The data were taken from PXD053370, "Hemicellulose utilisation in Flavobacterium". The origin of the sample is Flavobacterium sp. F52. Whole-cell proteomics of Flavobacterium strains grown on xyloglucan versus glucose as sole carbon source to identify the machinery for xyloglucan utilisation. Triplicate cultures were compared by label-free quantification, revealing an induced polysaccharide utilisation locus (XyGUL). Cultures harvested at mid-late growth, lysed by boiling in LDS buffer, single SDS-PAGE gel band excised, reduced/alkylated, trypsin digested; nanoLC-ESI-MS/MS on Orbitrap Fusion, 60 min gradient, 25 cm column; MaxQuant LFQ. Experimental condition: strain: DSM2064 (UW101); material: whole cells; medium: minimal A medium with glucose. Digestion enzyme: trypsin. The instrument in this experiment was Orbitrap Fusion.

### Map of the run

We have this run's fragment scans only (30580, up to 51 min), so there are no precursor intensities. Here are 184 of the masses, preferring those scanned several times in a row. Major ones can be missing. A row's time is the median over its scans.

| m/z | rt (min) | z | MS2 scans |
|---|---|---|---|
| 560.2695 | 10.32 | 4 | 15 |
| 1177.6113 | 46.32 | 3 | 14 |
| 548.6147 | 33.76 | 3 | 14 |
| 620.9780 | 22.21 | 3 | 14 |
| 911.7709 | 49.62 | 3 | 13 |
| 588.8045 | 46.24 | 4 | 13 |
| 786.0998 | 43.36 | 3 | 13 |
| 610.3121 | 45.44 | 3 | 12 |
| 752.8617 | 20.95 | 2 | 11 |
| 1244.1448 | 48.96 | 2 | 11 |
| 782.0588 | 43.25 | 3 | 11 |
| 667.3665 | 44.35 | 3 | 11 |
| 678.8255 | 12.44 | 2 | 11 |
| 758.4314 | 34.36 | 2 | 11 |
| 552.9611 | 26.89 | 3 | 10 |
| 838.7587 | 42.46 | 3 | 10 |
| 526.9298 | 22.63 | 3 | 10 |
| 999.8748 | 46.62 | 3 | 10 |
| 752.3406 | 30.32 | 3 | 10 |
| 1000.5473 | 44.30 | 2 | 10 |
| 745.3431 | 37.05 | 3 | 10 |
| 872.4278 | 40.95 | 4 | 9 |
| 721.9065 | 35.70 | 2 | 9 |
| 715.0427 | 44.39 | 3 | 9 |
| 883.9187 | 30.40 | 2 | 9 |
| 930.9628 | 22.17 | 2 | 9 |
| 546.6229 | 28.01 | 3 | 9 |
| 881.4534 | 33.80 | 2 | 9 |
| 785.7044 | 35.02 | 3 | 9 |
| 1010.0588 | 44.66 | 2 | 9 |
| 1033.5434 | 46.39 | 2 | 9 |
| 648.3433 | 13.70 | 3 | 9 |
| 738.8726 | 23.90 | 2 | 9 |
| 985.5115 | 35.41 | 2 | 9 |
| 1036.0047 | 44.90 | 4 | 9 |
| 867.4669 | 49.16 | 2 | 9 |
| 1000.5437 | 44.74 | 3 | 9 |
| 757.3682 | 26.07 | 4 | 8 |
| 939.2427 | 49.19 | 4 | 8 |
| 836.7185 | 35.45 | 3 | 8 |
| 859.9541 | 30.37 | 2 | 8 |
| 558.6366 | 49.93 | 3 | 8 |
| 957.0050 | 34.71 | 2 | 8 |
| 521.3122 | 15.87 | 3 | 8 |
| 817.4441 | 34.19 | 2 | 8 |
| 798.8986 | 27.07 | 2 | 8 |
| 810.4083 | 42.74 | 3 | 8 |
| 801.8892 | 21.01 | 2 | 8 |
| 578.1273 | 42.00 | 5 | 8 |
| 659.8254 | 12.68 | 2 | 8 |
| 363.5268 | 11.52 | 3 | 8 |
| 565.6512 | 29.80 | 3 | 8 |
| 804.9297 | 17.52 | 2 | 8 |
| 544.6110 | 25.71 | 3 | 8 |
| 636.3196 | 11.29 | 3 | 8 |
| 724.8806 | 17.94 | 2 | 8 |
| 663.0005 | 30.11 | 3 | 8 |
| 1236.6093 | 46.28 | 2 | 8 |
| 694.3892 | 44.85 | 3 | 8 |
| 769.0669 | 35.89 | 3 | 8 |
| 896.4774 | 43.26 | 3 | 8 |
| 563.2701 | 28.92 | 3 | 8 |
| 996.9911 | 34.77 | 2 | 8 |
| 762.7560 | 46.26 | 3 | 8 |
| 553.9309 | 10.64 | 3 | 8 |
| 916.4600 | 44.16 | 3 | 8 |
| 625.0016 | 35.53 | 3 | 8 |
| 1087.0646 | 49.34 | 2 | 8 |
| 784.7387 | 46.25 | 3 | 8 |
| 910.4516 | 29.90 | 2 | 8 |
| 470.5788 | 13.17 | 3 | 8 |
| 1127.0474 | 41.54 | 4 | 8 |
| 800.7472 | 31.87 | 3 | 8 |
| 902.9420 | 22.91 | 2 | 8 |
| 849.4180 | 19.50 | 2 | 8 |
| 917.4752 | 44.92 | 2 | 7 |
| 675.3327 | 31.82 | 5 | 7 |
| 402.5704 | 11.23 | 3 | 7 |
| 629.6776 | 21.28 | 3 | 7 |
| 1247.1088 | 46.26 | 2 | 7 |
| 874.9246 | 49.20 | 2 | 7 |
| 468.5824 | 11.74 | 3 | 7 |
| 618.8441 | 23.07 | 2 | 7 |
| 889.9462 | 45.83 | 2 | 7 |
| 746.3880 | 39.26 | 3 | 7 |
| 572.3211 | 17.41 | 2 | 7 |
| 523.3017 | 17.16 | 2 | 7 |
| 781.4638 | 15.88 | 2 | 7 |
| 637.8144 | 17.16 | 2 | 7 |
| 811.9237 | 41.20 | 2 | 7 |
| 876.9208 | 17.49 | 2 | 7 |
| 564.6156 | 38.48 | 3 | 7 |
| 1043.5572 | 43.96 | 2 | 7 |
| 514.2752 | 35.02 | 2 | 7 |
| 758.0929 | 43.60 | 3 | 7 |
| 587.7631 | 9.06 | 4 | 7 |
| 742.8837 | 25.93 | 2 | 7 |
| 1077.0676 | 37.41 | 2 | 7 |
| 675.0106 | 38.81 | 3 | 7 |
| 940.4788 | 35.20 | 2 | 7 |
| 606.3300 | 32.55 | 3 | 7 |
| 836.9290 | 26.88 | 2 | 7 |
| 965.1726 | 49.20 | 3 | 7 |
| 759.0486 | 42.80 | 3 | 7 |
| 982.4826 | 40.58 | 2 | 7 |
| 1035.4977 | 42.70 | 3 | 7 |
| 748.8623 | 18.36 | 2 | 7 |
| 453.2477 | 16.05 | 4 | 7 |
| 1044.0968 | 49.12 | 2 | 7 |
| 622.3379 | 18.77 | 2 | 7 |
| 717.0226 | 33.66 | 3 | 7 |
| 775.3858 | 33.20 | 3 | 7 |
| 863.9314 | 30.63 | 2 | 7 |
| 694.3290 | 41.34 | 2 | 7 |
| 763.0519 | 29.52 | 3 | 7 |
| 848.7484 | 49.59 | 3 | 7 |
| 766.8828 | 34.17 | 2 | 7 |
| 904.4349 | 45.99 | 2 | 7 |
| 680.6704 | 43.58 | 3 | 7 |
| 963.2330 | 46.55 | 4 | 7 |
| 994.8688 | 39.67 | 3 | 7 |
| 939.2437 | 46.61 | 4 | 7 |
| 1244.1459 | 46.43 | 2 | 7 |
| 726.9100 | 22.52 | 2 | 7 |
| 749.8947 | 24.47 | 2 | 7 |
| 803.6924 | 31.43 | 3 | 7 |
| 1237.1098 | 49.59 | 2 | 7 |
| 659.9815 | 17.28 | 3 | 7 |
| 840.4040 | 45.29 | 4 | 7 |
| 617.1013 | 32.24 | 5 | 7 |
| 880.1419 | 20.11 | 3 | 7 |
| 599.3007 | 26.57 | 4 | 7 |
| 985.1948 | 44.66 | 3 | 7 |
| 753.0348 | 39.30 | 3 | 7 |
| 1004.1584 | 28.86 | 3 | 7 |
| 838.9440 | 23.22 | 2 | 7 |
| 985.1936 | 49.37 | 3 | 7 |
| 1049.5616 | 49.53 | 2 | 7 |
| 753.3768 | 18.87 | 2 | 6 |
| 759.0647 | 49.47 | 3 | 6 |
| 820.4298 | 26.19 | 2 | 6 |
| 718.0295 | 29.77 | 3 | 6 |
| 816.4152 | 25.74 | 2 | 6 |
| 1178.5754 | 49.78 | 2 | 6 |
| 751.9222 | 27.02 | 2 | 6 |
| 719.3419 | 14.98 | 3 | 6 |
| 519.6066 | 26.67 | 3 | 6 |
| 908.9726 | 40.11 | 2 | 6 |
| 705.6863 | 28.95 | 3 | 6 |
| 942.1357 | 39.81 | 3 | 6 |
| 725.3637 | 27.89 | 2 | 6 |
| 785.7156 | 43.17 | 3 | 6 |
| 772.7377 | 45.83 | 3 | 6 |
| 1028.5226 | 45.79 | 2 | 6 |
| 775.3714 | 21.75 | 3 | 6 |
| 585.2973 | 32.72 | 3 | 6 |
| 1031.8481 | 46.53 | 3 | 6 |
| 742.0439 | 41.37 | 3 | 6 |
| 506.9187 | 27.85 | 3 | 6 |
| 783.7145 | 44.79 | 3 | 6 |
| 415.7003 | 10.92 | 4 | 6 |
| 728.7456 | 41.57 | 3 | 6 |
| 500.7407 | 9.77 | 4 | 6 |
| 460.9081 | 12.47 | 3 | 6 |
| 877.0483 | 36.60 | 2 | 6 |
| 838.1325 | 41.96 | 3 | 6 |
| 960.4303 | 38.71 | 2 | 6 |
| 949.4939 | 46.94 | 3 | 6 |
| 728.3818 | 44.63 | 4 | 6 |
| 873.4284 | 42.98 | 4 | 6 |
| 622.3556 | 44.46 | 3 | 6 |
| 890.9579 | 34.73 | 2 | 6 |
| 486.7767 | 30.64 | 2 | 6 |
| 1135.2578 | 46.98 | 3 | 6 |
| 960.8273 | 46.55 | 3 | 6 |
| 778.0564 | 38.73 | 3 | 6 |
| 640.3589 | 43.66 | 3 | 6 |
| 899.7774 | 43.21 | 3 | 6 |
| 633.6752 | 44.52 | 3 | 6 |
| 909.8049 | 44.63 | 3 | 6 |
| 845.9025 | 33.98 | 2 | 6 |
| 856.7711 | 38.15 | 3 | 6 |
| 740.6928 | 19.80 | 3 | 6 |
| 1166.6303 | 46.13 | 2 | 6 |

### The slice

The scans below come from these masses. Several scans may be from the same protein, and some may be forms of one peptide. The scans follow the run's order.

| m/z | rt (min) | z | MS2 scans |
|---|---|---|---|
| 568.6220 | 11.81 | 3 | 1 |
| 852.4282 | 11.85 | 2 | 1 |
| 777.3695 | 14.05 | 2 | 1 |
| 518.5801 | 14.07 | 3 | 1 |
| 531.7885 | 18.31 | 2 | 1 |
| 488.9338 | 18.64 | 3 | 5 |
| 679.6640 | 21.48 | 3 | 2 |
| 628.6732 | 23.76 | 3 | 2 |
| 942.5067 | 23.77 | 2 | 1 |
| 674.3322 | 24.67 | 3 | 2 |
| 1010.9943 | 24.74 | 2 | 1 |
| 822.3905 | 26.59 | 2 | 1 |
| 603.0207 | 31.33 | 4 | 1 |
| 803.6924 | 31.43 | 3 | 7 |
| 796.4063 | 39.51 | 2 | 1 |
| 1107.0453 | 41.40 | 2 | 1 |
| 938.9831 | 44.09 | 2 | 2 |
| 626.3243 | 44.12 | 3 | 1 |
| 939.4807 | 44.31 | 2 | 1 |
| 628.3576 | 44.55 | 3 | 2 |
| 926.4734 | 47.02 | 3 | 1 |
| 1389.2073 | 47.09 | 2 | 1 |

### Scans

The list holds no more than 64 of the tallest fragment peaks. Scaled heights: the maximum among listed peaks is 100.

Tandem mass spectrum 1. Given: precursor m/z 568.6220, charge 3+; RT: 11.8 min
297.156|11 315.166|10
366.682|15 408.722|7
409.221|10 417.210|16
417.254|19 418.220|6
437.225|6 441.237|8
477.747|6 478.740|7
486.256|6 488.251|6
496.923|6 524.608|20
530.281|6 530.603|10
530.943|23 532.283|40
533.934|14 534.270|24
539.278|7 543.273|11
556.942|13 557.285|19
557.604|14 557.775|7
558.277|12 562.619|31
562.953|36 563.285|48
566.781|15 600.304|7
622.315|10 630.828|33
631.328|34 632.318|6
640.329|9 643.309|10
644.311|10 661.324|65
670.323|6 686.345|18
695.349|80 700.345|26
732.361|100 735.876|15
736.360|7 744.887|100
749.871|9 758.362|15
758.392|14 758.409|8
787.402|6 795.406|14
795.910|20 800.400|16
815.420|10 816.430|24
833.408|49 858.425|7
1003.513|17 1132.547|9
Peptide call: NTVEKEGLTAEDNRK
Conf.: secure, 99%
Identified fragments:
- 297.156: b3-H2O
- 315.166: b3
- 366.682: y6++
- 417.210: y7++
- 417.254: y3
- 477.747: b9-H2O++
- 486.256: int(VEKE)
- 496.923: y13+++
- 530.603: y14+++
- 532.283: y4
- 557.775: y10-H2O++
- 562.619: p-H2O+++
- 562.953: p-NH3+++
- 563.285: p-NH3+++ isotope
- 566.781: y10++
- 622.315: y11-NH3++
- 630.828: y11++
- 631.328: y11++ isotope
- 643.309: y5-H2O
- 644.311: b12++
- 661.324: y5
- 686.345: y12-H2O++
- 695.349: y12++
- 732.361: y6
- 735.876: y13-H2O++
- 744.887: y13++
- 758.362: b7
- 795.406: y14++
- 795.910: y14++ isotope
- 833.408: y7
- 1003.513: y9
- 1132.547: y10

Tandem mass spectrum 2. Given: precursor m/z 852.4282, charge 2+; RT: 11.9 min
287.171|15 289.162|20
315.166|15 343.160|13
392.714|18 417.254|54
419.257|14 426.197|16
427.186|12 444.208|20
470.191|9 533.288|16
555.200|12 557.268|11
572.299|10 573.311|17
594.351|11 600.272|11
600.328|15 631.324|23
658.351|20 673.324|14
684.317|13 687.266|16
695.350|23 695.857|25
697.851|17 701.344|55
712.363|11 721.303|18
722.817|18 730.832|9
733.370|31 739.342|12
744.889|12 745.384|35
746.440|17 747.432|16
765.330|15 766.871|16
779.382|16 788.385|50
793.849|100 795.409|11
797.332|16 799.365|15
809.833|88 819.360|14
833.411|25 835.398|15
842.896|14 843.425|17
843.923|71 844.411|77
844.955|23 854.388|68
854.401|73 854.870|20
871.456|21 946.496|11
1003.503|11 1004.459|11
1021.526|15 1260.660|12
The same neutral mass as scan 1, at another charge and at about the same time. The peaks in common include scan 1's b3, y3, y7, y9, y12++, y13++ and y14++.
Peptide call: NTVEKEGLTAEDNRK
Conf.: secure, 99%
Identified fragments:
- 287.171: a3
- 315.166: b3
- 417.254: y3
- 426.197: b4-H2O
- 427.186: b4-NH3
- 444.208: b4
- 572.299: b5
- 684.317: b6-NH3
- 695.350: y12++
- 695.857: y12++ isotope
- 701.344: b6
- 744.889: y13++
- 779.382: b14++
- 795.409: y14++
- 833.411: y7
- 843.425: p-H2O++
- 843.923: p-NH3++
- 871.456: b8
- 946.496: y8
- 1003.503: y9
- 1260.660: y11

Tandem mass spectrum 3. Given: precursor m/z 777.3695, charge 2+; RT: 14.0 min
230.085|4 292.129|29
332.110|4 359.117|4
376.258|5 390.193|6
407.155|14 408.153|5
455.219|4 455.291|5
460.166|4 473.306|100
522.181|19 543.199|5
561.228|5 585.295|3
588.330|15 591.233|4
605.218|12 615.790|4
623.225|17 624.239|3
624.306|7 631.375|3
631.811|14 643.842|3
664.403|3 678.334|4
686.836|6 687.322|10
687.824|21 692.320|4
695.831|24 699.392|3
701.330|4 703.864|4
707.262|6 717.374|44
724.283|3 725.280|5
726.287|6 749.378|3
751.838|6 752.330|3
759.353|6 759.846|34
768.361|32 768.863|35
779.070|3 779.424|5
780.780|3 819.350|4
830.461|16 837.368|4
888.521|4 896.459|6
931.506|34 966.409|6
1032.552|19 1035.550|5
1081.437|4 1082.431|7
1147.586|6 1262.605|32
Peptide call: YQDDTTIEDPKTK
Conf.: secure, 99%
Identified fragments:
- 292.129: b2
- 332.110: int(DDT)
- 359.117: int(QDD)
- 376.258: y3
- 407.155: b3
- 455.291: y4-H2O
- 460.166: int(QDDT)
- 473.306: y4
- 522.181: b4
- 588.330: y5
- 605.218: b5-H2O
- 623.225: b5
- 631.811: y11++
- 686.836: y12-H2O++
- 687.322: y12-NH3++
- 695.831: y12++
- 707.262: b6-NH3
- 717.374: y6
- 724.283: b6
- 768.361: p-H2O++
- 768.863: p-NH3++
- 819.350: b7-H2O
- 830.461: y7
- 837.368: b7
- 931.506: y8
- 966.409: b8
- 1032.552: y9
- 1081.437: b9
- 1147.586: y10
- 1262.605: y11

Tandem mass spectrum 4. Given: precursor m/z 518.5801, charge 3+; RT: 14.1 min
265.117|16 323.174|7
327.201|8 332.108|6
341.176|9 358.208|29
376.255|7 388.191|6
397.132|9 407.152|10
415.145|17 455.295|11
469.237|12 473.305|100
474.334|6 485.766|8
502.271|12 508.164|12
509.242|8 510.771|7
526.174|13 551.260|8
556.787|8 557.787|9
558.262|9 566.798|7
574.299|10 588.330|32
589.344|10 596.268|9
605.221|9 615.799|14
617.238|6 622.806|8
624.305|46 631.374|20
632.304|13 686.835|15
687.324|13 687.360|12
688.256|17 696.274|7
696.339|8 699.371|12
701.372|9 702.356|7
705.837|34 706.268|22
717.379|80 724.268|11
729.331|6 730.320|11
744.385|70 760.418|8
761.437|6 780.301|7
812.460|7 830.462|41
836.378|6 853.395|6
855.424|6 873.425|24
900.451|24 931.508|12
Same neutral mass as scan 3, at another charge and at about the same time. The peaks in common include that scan's b3, b6, y3, y4, y5, y6, y7 and y8.
Peptide call: YQDDTTIEDPKTK
Conf.: secure, 99%
Identified fragments:
- 327.201: int(PKT)
- 332.108: int(DDT)
- 376.255: y3
- 407.152: b3
- 455.295: y4-H2O
- 473.305: y4
- 574.299: y10++
- 588.330: y5
- 605.221: b5-H2O
- 622.806: y11-H2O++
- 686.835: y12-H2O++
- 687.324: y12-NH3++
- 699.371: y6-H2O
- 706.268: b6-H2O
- 717.379: y6
- 724.268: b6
- 812.460: y7-H2O
- 830.462: y7
- 931.508: y8

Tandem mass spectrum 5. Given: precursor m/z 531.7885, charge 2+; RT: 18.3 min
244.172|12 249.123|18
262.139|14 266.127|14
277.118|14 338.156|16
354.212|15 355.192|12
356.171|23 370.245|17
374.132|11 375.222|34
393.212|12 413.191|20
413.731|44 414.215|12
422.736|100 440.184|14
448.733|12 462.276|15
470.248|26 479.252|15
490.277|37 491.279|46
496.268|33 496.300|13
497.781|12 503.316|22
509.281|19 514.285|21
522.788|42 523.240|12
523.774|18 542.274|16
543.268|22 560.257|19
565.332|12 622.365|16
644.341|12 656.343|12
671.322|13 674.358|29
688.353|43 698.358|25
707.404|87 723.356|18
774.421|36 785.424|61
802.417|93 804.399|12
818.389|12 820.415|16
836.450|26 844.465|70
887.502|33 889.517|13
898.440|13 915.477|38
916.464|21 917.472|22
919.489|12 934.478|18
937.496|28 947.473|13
Peptide call: AFHGFKIDK
Conf.: secure, 99%
Identified fragments:
- 262.139: y2
- 338.156: b3-H2O
- 356.171: b3
- 375.222: y3
- 413.191: b4
- 413.731: y7-H2O++
- 422.736: y7++
- 470.248: int(HGFK)
- 496.268: y8++
- 503.316: y4
- 522.788: p-H2O++
- 560.257: b5
- 671.322: b6-NH3
- 688.353: b6
- 707.404: y6
- 844.465: y7
- 916.464: b8
- 917.472: b8 isotope

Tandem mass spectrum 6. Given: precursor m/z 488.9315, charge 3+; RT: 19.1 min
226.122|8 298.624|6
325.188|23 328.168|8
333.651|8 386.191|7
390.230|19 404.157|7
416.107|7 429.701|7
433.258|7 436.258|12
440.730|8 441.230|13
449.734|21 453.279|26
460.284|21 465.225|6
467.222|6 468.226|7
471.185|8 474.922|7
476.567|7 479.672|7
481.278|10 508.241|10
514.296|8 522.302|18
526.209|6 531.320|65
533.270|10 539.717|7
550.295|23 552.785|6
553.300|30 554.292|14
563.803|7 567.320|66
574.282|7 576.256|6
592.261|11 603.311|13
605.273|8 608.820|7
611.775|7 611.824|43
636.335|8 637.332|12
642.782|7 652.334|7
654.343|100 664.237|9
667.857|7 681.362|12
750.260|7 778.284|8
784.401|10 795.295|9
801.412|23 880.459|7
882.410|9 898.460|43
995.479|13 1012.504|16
Peptide call: NKPLNPFTYKDK
Conf.: secure, 99%
Identified fragments:
- 390.230: y3
- 436.258: b4-NH3
- 440.730: y7-H2O++
- 449.734: y7++
- 453.279: b4
- 508.241: int(TYKD)
- 550.295: b5-NH3
- 553.300: y4
- 554.292: y9-H2O++
- 567.320: b5
- 603.311: y10-NH3++
- 611.824: y10++
- 636.335: y5-H2O
- 637.332: int(PFTYK)
- 654.343: y5
- 801.412: y6
- 880.459: y7-H2O
- 898.460: y7
- 995.479: y8-NH3
- 1012.504: y8

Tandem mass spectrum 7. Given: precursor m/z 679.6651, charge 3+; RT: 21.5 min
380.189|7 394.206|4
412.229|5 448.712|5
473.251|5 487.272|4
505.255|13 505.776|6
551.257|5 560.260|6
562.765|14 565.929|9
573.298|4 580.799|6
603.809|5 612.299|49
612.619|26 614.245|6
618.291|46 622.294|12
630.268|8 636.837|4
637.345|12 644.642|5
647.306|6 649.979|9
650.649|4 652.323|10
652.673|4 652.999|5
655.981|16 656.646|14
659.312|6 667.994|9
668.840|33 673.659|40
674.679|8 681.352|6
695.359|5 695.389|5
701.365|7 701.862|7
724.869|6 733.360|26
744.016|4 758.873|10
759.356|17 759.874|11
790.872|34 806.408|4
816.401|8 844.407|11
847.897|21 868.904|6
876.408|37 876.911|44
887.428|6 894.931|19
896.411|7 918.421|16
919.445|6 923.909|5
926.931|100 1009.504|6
Peptide call: ALTGNDEIVDIHHAGTAM(ox)R
Conf.: secure, 99%
Identified fragments:
- 448.712: y8++
- 473.251: y9-CH4SO++
- 505.255: y9++
- 551.257: y5
- 562.765: y10++
- 612.299: y11++
- 618.291: y17+++
- 622.294: y6
- 636.837: y12-CH4SO++
- 655.981: y18+++
- 668.840: y12++
- 673.659: p-H2O+++
- 695.359: y7-CH4SO
- 701.365: y13-CH4SO++
- 701.862: y13-CH4SO++ isotope
- 733.360: y13++
- 758.873: y14-CH4SO++
- 759.356: y7
- 790.872: y14++
- 844.407: y16-CH4SO++
- 847.897: y15++
- 876.408: y16++
- 876.911: y16++ isotope
- 894.931: y17-CH4SO++
- 896.411: y8
- 918.421: y17-NH3++
- 926.931: y17++
- 1009.504: y9

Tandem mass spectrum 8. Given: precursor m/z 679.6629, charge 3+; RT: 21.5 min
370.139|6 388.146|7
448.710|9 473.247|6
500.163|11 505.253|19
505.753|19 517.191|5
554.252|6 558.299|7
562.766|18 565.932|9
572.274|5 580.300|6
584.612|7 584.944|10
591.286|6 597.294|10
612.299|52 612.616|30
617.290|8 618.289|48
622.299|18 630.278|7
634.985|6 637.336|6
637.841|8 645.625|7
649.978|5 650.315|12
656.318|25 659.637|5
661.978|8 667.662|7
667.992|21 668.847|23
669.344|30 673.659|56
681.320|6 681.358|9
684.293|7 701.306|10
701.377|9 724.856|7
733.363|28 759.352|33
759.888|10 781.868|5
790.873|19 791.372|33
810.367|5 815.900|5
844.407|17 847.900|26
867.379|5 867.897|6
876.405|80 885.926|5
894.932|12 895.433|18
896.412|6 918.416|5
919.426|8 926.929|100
Same precursor as scan 7 and at about the same time. Shared peaks include scan 7's y11++, y12++, y13++, y14++, y15++, y16++, y17++ and y17+++.
Peptide call: ALTGNDEIVDIHHAGTAM(ox)R
Conf.: secure, 99%
Identified fragments:
- 388.146: int(TGND)
- 448.710: y8++
- 505.253: y9++
- 505.753: y9++ isotope
- 554.252: b6-H2O
- 558.299: y6-CH4SO
- 562.766: y10++
- 580.300: y11-CH4SO++
- 612.299: y11++
- 618.289: y17+++
- 622.299: y6
- 668.847: y12++
- 669.344: y12++ isotope
- 673.659: p-H2O+++
- 701.306: b7
- 724.856: y13-NH3++
- 733.363: y13++
- 759.352: y7
- 781.868: y14-H2O++
- 790.873: y14++
- 791.372: y14++ isotope
- 815.900: y15-CH4SO++
- 844.407: y16-CH4SO++
- 847.900: y15++
- 867.897: y16-NH3++
- 876.405: y16++
- 894.932: y17-CH4SO++
- 895.433: y17-CH4SO++ isotope
- 896.412: y8
- 918.416: y17-NH3++
- 926.929: y17++

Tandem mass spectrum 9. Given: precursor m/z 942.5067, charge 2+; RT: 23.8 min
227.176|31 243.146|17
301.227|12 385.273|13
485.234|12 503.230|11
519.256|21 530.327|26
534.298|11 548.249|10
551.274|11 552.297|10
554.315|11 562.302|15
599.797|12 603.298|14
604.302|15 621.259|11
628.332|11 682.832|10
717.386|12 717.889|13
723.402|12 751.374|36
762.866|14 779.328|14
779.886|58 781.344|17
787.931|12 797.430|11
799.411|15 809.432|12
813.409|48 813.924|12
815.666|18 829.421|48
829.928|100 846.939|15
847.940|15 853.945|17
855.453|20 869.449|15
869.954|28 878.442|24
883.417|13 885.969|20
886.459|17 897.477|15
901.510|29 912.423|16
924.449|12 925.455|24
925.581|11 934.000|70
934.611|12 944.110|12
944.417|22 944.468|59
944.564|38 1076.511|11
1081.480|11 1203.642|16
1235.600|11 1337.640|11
Peptide call: IIVGFKENSSKEEYLK
Conf.: secure, 99%
Identified fragments:
- 227.176: b2
- 519.256: int(FKEN)
- 530.327: b5
- 534.298: y4-H2O
- 552.297: y4
- 751.374: y12++
- 779.886: y13++
- 809.432: y6
- 829.421: y14++
- 869.449: b15++
- 869.954: b15++ isotope
- 878.442: y7-H2O
- 885.969: y15++
- 901.510: b8
- 934.000: p-NH3++
- 1203.642: b11
- 1337.640: y11-NH3

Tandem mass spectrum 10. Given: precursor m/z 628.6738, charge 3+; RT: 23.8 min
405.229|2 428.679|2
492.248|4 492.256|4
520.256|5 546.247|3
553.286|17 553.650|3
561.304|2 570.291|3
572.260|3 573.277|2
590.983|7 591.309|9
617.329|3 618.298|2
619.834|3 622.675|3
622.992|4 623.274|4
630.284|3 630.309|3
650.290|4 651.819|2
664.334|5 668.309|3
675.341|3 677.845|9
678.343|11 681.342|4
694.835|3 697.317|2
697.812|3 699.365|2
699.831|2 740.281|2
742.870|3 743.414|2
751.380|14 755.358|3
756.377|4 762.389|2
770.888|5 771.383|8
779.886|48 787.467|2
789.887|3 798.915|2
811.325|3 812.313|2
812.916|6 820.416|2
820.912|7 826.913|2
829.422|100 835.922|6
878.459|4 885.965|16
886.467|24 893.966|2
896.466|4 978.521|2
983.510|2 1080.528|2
Same neutral mass as scan 9, in a different charge state and at about the same time. The peaks in common include that scan's y12++, y13++, y14++ and y15++.
Peptide call: IIVGFKENSSKEEYLK
Conf.: secure, 99%
Identified fragments:
- 405.229: y6++
- 492.256: y8++
- 553.286: y14+++
- 590.983: y15+++
- 622.675: p-H2O+++
- 622.992: p-NH3+++
- 677.845: y11++
- 678.343: y11++ isotope
- 681.342: y5
- 742.870: y12-NH3++
- 751.380: y12++
- 770.888: y13-H2O++
- 771.383: y13-NH3++
- 779.886: y13++
- 787.467: b7
- 812.916: b14++
- 820.416: y14-H2O++
- 820.912: y14-NH3++
- 829.422: y14++
- 878.459: y7-H2O
- 885.965: y15++
- 886.467: y15++ isotope
- 896.466: y7
- 983.510: y8
- 1080.528: y9-NH3

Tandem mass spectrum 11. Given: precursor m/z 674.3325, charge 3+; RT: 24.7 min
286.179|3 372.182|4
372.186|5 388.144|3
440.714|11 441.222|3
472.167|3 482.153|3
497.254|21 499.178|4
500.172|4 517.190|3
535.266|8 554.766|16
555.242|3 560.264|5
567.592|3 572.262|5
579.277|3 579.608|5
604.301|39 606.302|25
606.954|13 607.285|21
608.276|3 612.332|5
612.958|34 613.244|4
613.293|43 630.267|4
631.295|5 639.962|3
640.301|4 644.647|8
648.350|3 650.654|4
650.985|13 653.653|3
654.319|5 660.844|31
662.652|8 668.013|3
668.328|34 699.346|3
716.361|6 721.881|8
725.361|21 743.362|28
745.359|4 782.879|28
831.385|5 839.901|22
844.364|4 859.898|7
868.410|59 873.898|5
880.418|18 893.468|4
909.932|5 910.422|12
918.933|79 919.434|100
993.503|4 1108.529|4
Compared with scan 8, this peptide measures about 15.99 Da lighter. Shifted by that mass, divided by the ion's charge: that scan's y6 to 606.302, y7 to 743.362, y8 to 880.418, y8++ to 440.714, y9++ to 497.254.
Peptide call: ALTGNDEIVDIHHAGTAMR
Conf.: secure, 99%
Identified fragments:
- 286.179: b3
- 372.186: y7++
- 388.144: int(TGND)
- 440.714: y8++
- 497.254: y9++
- 535.266: y5
- 554.766: y10++
- 555.242: b6-NH3
- 572.262: b6
- 579.277: y16+++
- 579.608: y16+++ isotope
- 604.301: y11++
- 606.302: y6
- 612.958: y17+++
- 613.293: y17+++ isotope
- 650.654: y18+++
- 660.844: y12++
- 668.328: p-H2O+++
- 699.346: b13-H2O++
- 716.361: y13-H2O++
- 725.361: y13++
- 743.362: y7
- 782.879: y14++
- 831.385: y15-NH3++
- 839.901: y15++
- 859.898: y16-NH3++
- 868.410: y16++
- 880.418: y8
- 909.932: y17-H2O++
- 910.422: y17-NH3++
- 918.933: y17++
- 919.434: y17++ isotope
- 993.503: y9
- 1108.529: y10

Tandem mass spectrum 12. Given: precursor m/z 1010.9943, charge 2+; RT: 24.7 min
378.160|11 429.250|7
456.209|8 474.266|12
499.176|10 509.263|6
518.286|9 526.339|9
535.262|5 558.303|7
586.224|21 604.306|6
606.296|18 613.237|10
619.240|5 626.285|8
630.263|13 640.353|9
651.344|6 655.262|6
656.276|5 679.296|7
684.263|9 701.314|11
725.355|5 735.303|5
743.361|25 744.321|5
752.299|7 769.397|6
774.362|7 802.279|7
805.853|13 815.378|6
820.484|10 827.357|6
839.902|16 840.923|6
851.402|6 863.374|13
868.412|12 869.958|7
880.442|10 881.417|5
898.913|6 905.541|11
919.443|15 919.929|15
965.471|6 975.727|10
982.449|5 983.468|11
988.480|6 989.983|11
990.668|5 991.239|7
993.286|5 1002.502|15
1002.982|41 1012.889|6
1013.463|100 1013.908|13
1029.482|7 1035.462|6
Same neutral mass as scan 11, in a different charge state and at about the same time. Recurring here: that scan's y5, y6, y7, y11++, y13++, y15++ and y16++.
Peptide call: ALTGNDEIVDIHHAGTAMR
Conf.: probable, 90%
Identified fragments:
- 535.262: y5
- 604.306: y11++
- 606.296: y6
- 701.314: b7
- 725.355: y13++
- 743.361: y7
- 774.362: y14-NH3++
- 839.902: y15++
- 868.412: y16++
- 1002.502: p-NH3++

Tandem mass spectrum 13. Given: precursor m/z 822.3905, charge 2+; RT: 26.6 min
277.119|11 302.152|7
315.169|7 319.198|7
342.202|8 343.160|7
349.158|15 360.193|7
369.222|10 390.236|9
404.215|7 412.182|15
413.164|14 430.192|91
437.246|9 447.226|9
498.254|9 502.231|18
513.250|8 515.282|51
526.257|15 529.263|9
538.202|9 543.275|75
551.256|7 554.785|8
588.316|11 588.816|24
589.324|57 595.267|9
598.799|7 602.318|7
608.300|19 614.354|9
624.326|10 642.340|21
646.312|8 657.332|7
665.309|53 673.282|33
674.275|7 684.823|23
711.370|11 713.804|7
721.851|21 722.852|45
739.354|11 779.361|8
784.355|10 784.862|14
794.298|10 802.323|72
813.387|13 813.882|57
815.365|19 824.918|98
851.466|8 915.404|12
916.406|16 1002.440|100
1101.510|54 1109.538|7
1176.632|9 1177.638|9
Peptide call: SNIDIVSLEC(cam)HNSR
Conf.: secure, 99%
Identified fragments:
- 315.169: b3
- 342.202: int(IDI)
- 343.160: int(NID)
- 412.182: b4-H2O
- 413.164: b4-NH3
- 430.192: b4
- 513.250: y4
- 515.282: a5
- 526.257: b5-NH3
- 543.275: b5
- 551.256: y9++
- 598.799: y10-H2O++
- 624.326: b6-H2O
- 642.340: b6
- 665.309: y11++
- 673.282: y5
- 711.370: b7-H2O
- 721.851: y12++
- 802.323: y6
- 813.387: p-H2O++
- 813.882: p-NH3++
- 915.404: y7
- 1002.440: y8
- 1101.510: y9

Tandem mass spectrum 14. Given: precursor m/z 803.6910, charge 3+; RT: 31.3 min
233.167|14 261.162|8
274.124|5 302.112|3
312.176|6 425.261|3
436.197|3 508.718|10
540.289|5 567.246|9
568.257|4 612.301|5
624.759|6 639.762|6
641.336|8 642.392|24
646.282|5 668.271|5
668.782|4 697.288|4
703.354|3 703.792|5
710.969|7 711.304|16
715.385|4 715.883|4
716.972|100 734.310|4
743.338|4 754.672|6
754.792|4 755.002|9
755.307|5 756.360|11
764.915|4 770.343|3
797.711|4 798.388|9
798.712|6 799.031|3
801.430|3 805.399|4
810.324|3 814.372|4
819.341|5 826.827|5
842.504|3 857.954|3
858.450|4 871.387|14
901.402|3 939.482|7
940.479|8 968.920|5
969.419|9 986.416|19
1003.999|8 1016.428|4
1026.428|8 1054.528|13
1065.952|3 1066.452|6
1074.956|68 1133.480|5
Peptide call: FLPDGKVDMASDFDDDTDIHR
Conf.: secure, 99%
Identified fragments:
- 233.167: a2
- 261.162: b2
- 312.176: y2
- 425.261: y3
- 436.197: y7++
- 540.289: y4
- 567.246: y9++
- 612.301: int(PDGKVD)
- 624.759: y10++
- 641.336: y5
- 668.271: y11++
- 703.792: y12++
- 716.972: y19+++
- 754.672: y20+++
- 755.002: y20+++ isotope
- 756.360: y6
- 826.827: y14++
- 871.387: y7
- 968.920: y17++
- 969.419: y17++ isotope
- 986.416: y8
- 1026.428: y18++
- 1065.952: y19-H2O++
- 1066.452: y19-NH3++
- 1074.956: y19++
- 1133.480: y9

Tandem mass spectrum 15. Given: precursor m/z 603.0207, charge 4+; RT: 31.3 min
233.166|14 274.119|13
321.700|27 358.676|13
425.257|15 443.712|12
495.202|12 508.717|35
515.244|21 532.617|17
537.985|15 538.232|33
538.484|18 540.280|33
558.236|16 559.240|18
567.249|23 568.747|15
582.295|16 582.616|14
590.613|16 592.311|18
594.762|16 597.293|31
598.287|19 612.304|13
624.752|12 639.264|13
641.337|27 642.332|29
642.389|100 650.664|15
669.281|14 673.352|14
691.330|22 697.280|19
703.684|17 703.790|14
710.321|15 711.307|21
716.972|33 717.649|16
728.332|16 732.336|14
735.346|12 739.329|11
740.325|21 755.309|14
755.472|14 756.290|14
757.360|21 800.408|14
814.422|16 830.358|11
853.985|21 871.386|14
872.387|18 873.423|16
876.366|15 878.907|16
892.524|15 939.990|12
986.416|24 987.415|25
The same neutral mass as scan 14, at another charge and at about the same time. Recurring here: that scan's y4, y5, y7, y8, y9++, y10++, y12++ and y19+++.
Peptide call: FLPDGKVDMASDFDDDTDIHR
Conf.: secure, 99%
Identified fragments:
- 233.166: a2
- 425.257: y3
- 537.985: y19++++
- 538.232: y19++++ isotope
- 538.484: y19++++ 2nd isotope
- 540.280: y4
- 558.236: y9-H2O++
- 567.249: y9++
- 624.752: y10++
- 641.337: y5
- 703.790: y12++
- 716.972: y19+++
- 739.329: y6-NH3
- 871.386: y7
- 876.366: y15++
- 986.416: y8
- 987.415: y8 isotope

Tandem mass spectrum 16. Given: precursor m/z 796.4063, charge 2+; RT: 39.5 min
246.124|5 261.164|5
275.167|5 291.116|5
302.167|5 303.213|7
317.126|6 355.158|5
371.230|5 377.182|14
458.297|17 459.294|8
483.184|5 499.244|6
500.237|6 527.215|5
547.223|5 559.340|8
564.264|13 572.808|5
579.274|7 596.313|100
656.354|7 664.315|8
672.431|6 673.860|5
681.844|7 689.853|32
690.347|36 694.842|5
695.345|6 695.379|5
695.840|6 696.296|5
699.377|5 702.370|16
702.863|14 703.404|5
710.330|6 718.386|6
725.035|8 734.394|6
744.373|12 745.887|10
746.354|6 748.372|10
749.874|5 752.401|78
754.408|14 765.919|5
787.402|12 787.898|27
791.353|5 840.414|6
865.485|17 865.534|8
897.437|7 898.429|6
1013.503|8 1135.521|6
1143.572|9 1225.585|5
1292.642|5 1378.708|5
Peptide call: TSIFDYIGVPSHQK
Conf.: secure, 99%
Identified fragments:
- 275.167: y2
- 302.167: b3
- 564.264: b5
- 596.313: y5
- 695.379: y6
- 702.370: y12++
- 734.394: y7-H2O
- 745.887: y13++
- 752.401: y7
- 787.402: p-H2O++
- 787.898: p-NH3++
- 840.414: b7
- 865.485: y8
- 897.437: b8
- 1143.572: y10

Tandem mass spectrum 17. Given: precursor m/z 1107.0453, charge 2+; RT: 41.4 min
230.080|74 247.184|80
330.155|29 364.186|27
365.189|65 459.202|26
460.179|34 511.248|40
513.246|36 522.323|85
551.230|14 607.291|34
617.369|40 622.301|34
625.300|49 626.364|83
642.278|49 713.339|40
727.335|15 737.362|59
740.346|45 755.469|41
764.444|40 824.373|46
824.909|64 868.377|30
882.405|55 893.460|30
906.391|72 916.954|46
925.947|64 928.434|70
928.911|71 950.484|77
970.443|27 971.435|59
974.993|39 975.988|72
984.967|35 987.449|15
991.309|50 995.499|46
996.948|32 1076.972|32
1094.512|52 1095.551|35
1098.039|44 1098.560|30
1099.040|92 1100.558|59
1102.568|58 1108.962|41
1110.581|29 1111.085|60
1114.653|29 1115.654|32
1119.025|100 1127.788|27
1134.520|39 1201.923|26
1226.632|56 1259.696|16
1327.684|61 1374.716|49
Peptide call: YTVFNSQFLYGENQYLVK
Conf.: secure, 99%
Identified fragments:
- 364.186: b3
- 511.248: b4
- 522.323: y4
- 607.291: b5-H2O
- 625.300: b5
- 764.444: y6
- 893.460: y7
- 916.954: y15-NH3++
- 950.484: y8
- 970.443: b8-NH3
- 974.993: y16++
- 987.449: b8
- 1095.551: y9-H2O
- 1098.039: p-H2O++
- 1100.558: b9
- 1226.632: y10

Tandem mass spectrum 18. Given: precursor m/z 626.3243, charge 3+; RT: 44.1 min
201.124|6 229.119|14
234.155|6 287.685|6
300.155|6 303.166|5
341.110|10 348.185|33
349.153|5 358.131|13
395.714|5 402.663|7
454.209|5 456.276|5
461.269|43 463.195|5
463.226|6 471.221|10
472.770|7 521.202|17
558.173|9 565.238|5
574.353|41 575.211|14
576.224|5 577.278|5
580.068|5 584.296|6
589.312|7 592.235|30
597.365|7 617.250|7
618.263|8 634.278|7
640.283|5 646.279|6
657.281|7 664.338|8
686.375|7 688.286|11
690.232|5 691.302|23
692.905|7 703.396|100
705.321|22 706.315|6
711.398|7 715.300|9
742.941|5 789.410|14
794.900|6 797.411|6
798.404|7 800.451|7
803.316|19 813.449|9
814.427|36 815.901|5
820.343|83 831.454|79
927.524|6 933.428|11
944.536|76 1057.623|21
Peptide call: DIAYNNEILQELLNSK
Conf.: secure, 99%
Identified fragments:
- 201.124: a2
- 229.119: b2
- 287.685: y5++
- 300.155: b3
- 348.185: y3
- 461.269: y4
- 463.195: int(AYNN)
- 471.221: int(NNEI)
- 472.770: y8++
- 574.353: y5
- 686.375: y6-NH3
- 691.302: b6
- 703.396: y6
- 789.410: y13++
- 803.316: b7-NH3
- 813.449: y7-H2O
- 814.427: y7-NH3
- 820.343: b7
- 831.454: y7
- 933.428: b8
- 944.536: y8
- 1057.623: y9

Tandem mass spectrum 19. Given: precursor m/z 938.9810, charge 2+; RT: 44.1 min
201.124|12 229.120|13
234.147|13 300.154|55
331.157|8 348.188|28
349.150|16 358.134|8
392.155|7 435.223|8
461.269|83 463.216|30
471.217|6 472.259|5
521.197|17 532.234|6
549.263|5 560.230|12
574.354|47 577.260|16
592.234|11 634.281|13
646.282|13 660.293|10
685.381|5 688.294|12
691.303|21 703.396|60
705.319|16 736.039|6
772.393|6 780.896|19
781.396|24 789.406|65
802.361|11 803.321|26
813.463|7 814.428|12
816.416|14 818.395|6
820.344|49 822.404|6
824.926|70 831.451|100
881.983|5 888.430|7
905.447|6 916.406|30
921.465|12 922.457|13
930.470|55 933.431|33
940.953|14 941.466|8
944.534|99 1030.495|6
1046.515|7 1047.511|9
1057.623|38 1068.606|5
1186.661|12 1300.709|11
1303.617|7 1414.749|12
The same neutral mass as scan 18, in a different charge state and at about the same time. Recurring here: scan 18's y3, y4, y5, y6, y7, y8, y9 and y13++.
Peptide call: DIAYNNEILQELLNSK
Conf.: secure, 99%
Identified fragments:
- 201.124: a2
- 229.120: b2
- 234.147: y2
- 300.154: b3
- 331.157: y3-NH3
- 348.188: y3
- 349.150: int(AYN)
- 358.134: int(NNE)
- 392.155: int(YNN)
- 435.223: a4
- 461.269: y4
- 463.216: b4
- 471.217: int(NNEI)
- 521.197: int(YNNE)
- 549.263: a5
- 560.230: b5-NH3
- 574.354: y5
- 577.260: b5
- 685.381: y6-H2O
- 691.303: b6
- 703.396: y6
- 780.896: y13-NH3++
- 781.396: y13-NH3++ isotope
- 789.406: y13++
- 803.321: b7-NH3
- 814.428: y7-NH3
- 816.416: y14-NH3++
- 820.344: b7
- 824.926: y14++
- 831.451: y7
- 916.406: b8-NH3
- 930.470: p-NH3++
- 933.431: b8
- 944.534: y8
- 1046.515: b9
- 1057.623: y9
- 1186.661: y10
- 1300.709: y11
- 1303.617: b11
- 1414.749: y12

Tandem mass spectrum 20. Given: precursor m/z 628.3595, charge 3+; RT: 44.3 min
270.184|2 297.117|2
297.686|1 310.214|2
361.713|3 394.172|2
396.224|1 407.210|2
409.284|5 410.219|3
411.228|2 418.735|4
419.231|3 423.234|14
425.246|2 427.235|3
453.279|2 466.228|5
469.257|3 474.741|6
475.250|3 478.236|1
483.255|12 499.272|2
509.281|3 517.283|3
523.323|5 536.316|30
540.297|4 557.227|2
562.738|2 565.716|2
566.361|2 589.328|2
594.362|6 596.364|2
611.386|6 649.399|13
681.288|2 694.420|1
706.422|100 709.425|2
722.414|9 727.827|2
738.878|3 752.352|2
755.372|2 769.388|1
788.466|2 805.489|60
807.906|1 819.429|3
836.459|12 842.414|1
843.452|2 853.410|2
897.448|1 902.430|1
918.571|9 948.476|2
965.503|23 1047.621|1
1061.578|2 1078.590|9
Peptide call: LPVVNAQNELVGLITFR
Conf.: secure, 98%
Identified fragments:
- 310.214: b3
- 409.284: b4
- 423.234: y3
- 523.323: b5
- 536.316: y4
- 566.361: a6
- 594.362: b6
- 649.399: y5
- 694.420: a7
- 706.422: y6
- 722.414: b7
- 788.466: y7-NH3
- 805.489: y7
- 819.429: b8-NH3
- 836.459: b8
- 918.571: y8
- 948.476: b9-NH3
- 965.503: b9
- 1047.621: y9
- 1061.578: b10-NH3
- 1078.590: b10

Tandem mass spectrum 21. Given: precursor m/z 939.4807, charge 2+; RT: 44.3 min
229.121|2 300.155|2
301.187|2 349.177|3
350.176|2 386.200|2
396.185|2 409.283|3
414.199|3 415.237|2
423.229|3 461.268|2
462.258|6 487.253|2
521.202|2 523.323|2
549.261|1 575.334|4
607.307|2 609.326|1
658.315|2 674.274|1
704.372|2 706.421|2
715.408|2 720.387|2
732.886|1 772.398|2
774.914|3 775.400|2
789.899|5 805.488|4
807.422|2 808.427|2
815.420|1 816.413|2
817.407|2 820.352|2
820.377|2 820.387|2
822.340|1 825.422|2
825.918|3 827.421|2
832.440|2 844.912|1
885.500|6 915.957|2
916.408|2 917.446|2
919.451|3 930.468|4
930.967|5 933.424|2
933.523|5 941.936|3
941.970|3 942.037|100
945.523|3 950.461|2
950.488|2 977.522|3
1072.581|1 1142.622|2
Against scan 18, the neutral mass is about 1.00 Da heavier. The peaks in common include that scan's b2, b3, b7 and b8. Moved by the same mass: that scan's y3 to 349.177, y4 to 462.258, y5 to 575.334, y7 to 832.440, y8 to 945.523.
Peptide call: DIAYNNEILQELLN(deam)SK
Conf.: uncertain, 55%
Identified fragments:
- 229.121: b2
- 300.155: b3
- 349.177: y3
- 462.258: y4
- 575.334: y5
- 674.274: b6-NH3
- 704.372: y6
- 789.899: y13++
- 815.420: y7-NH3
- 816.413: y14-H2O++
- 820.352: b7
- 825.422: y14++
- 825.918: y14++ isotope
- 832.440: y7
- 916.408: b8-NH3
- 930.468: p-H2O++
- 930.967: p-NH3++
- 933.424: b8
- 945.523: y8

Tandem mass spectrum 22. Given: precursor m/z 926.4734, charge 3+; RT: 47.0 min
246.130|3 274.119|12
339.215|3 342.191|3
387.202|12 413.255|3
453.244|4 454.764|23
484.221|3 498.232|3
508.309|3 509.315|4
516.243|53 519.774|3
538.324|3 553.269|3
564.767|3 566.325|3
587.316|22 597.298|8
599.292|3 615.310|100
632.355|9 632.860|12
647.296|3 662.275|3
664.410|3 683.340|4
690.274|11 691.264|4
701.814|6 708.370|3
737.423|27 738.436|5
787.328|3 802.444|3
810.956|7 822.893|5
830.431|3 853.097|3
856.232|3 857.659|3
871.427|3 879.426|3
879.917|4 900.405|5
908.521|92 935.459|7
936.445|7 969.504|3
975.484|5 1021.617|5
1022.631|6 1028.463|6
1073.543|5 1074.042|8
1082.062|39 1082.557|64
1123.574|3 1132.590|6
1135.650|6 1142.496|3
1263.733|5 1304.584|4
Peptide call: SWLEVPENSDFPIQNIPFGVFLTK
Conf.: secure, 99%
Identified fragments:
- 274.119: b2
- 387.202: b3
- 453.244: int(PIQN)
- 454.764: y8++
- 498.232: b4-H2O
- 508.309: y4
- 516.243: b4
- 566.325: int(PIQNI)
- 587.316: a5
- 597.298: b5-H2O
- 615.310: b5
- 632.355: y11++
- 632.860: y11++ isotope
- 664.410: y6
- 690.274: int(PENSDF)
- 737.423: y13++
- 802.444: y14-NH3++
- 810.956: y14++
- 908.521: y8
- 1021.617: y9
- 1073.543: y19-NH3++
- 1074.042: y19-NH3++ isotope
- 1082.062: y19++
- 1082.557: y19++ isotope
- 1135.650: y10
- 1263.733: y11
- 1304.584: b11

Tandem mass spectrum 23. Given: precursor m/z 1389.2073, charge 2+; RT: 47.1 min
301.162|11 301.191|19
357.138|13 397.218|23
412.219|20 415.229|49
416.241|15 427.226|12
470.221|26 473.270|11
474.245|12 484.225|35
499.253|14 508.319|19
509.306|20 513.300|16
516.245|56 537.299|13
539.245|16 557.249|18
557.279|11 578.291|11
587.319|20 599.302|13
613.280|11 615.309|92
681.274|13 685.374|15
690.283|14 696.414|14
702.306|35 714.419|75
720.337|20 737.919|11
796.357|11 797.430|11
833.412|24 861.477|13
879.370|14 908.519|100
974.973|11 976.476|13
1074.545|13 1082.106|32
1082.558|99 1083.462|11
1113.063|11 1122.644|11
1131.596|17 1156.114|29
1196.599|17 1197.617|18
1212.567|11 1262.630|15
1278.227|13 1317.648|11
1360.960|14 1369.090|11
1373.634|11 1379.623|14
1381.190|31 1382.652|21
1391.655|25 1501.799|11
The same neutral mass as scan 22, at another charge and at about the same time. Recurring here: scan 22's b4, b5, y4 and y8.
Peptide call: SWLEVPENSDFPIQNIPFGVFLTK
Conf.: uncertain, 60%
Identified fragments:
- 508.319: y4
- 516.245: b4
- 587.319: a5
- 615.309: b5
- 908.519: y8
- 1131.596: y20++

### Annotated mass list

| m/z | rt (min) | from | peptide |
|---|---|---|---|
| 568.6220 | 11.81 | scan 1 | NTVEKEGLTAEDNRK |
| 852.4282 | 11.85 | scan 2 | NTVEKEGLTAEDNRK |
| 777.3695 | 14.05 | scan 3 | YQDDTTIEDPKTK |
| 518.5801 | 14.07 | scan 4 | YQDDTTIEDPKTK |
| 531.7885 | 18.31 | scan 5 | AFHGFKIDK |
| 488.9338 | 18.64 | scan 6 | NKPLNPFTYKDK |
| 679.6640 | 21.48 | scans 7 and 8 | ALTGNDEIVDIHHAGTAM(ox)R |
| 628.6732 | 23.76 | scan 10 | IIVGFKENSSKEEYLK |
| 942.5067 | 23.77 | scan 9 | IIVGFKENSSKEEYLK |
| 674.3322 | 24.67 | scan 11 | ALTGNDEIVDIHHAGTAMR |
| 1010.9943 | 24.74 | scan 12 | ALTGNDEIVDIHHAGTAMR |
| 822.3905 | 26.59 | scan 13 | SNIDIVSLEC(cam)HNSR |
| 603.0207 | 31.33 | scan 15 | FLPDGKVDMASDFDDDTDIHR |
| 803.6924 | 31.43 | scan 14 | FLPDGKVDMASDFDDDTDIHR |
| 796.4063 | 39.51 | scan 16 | TSIFDYIGVPSHQK |
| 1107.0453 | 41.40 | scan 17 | YTVFNSQFLYGENQYLVK |
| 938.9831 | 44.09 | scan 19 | DIAYNNEILQELLNSK |
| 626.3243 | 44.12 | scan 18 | DIAYNNEILQELLNSK |
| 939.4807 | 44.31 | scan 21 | DIAYNNEILQELLN(deam)SK (uncertain) |
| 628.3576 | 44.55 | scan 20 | LPVVNAQNELVGLITFR |
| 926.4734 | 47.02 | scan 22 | SWLEVPENSDFPIQNIPFGVFLTK |
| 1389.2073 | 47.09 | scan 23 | SWLEVPENSDFPIQNIPFGVFLTK (uncertain) |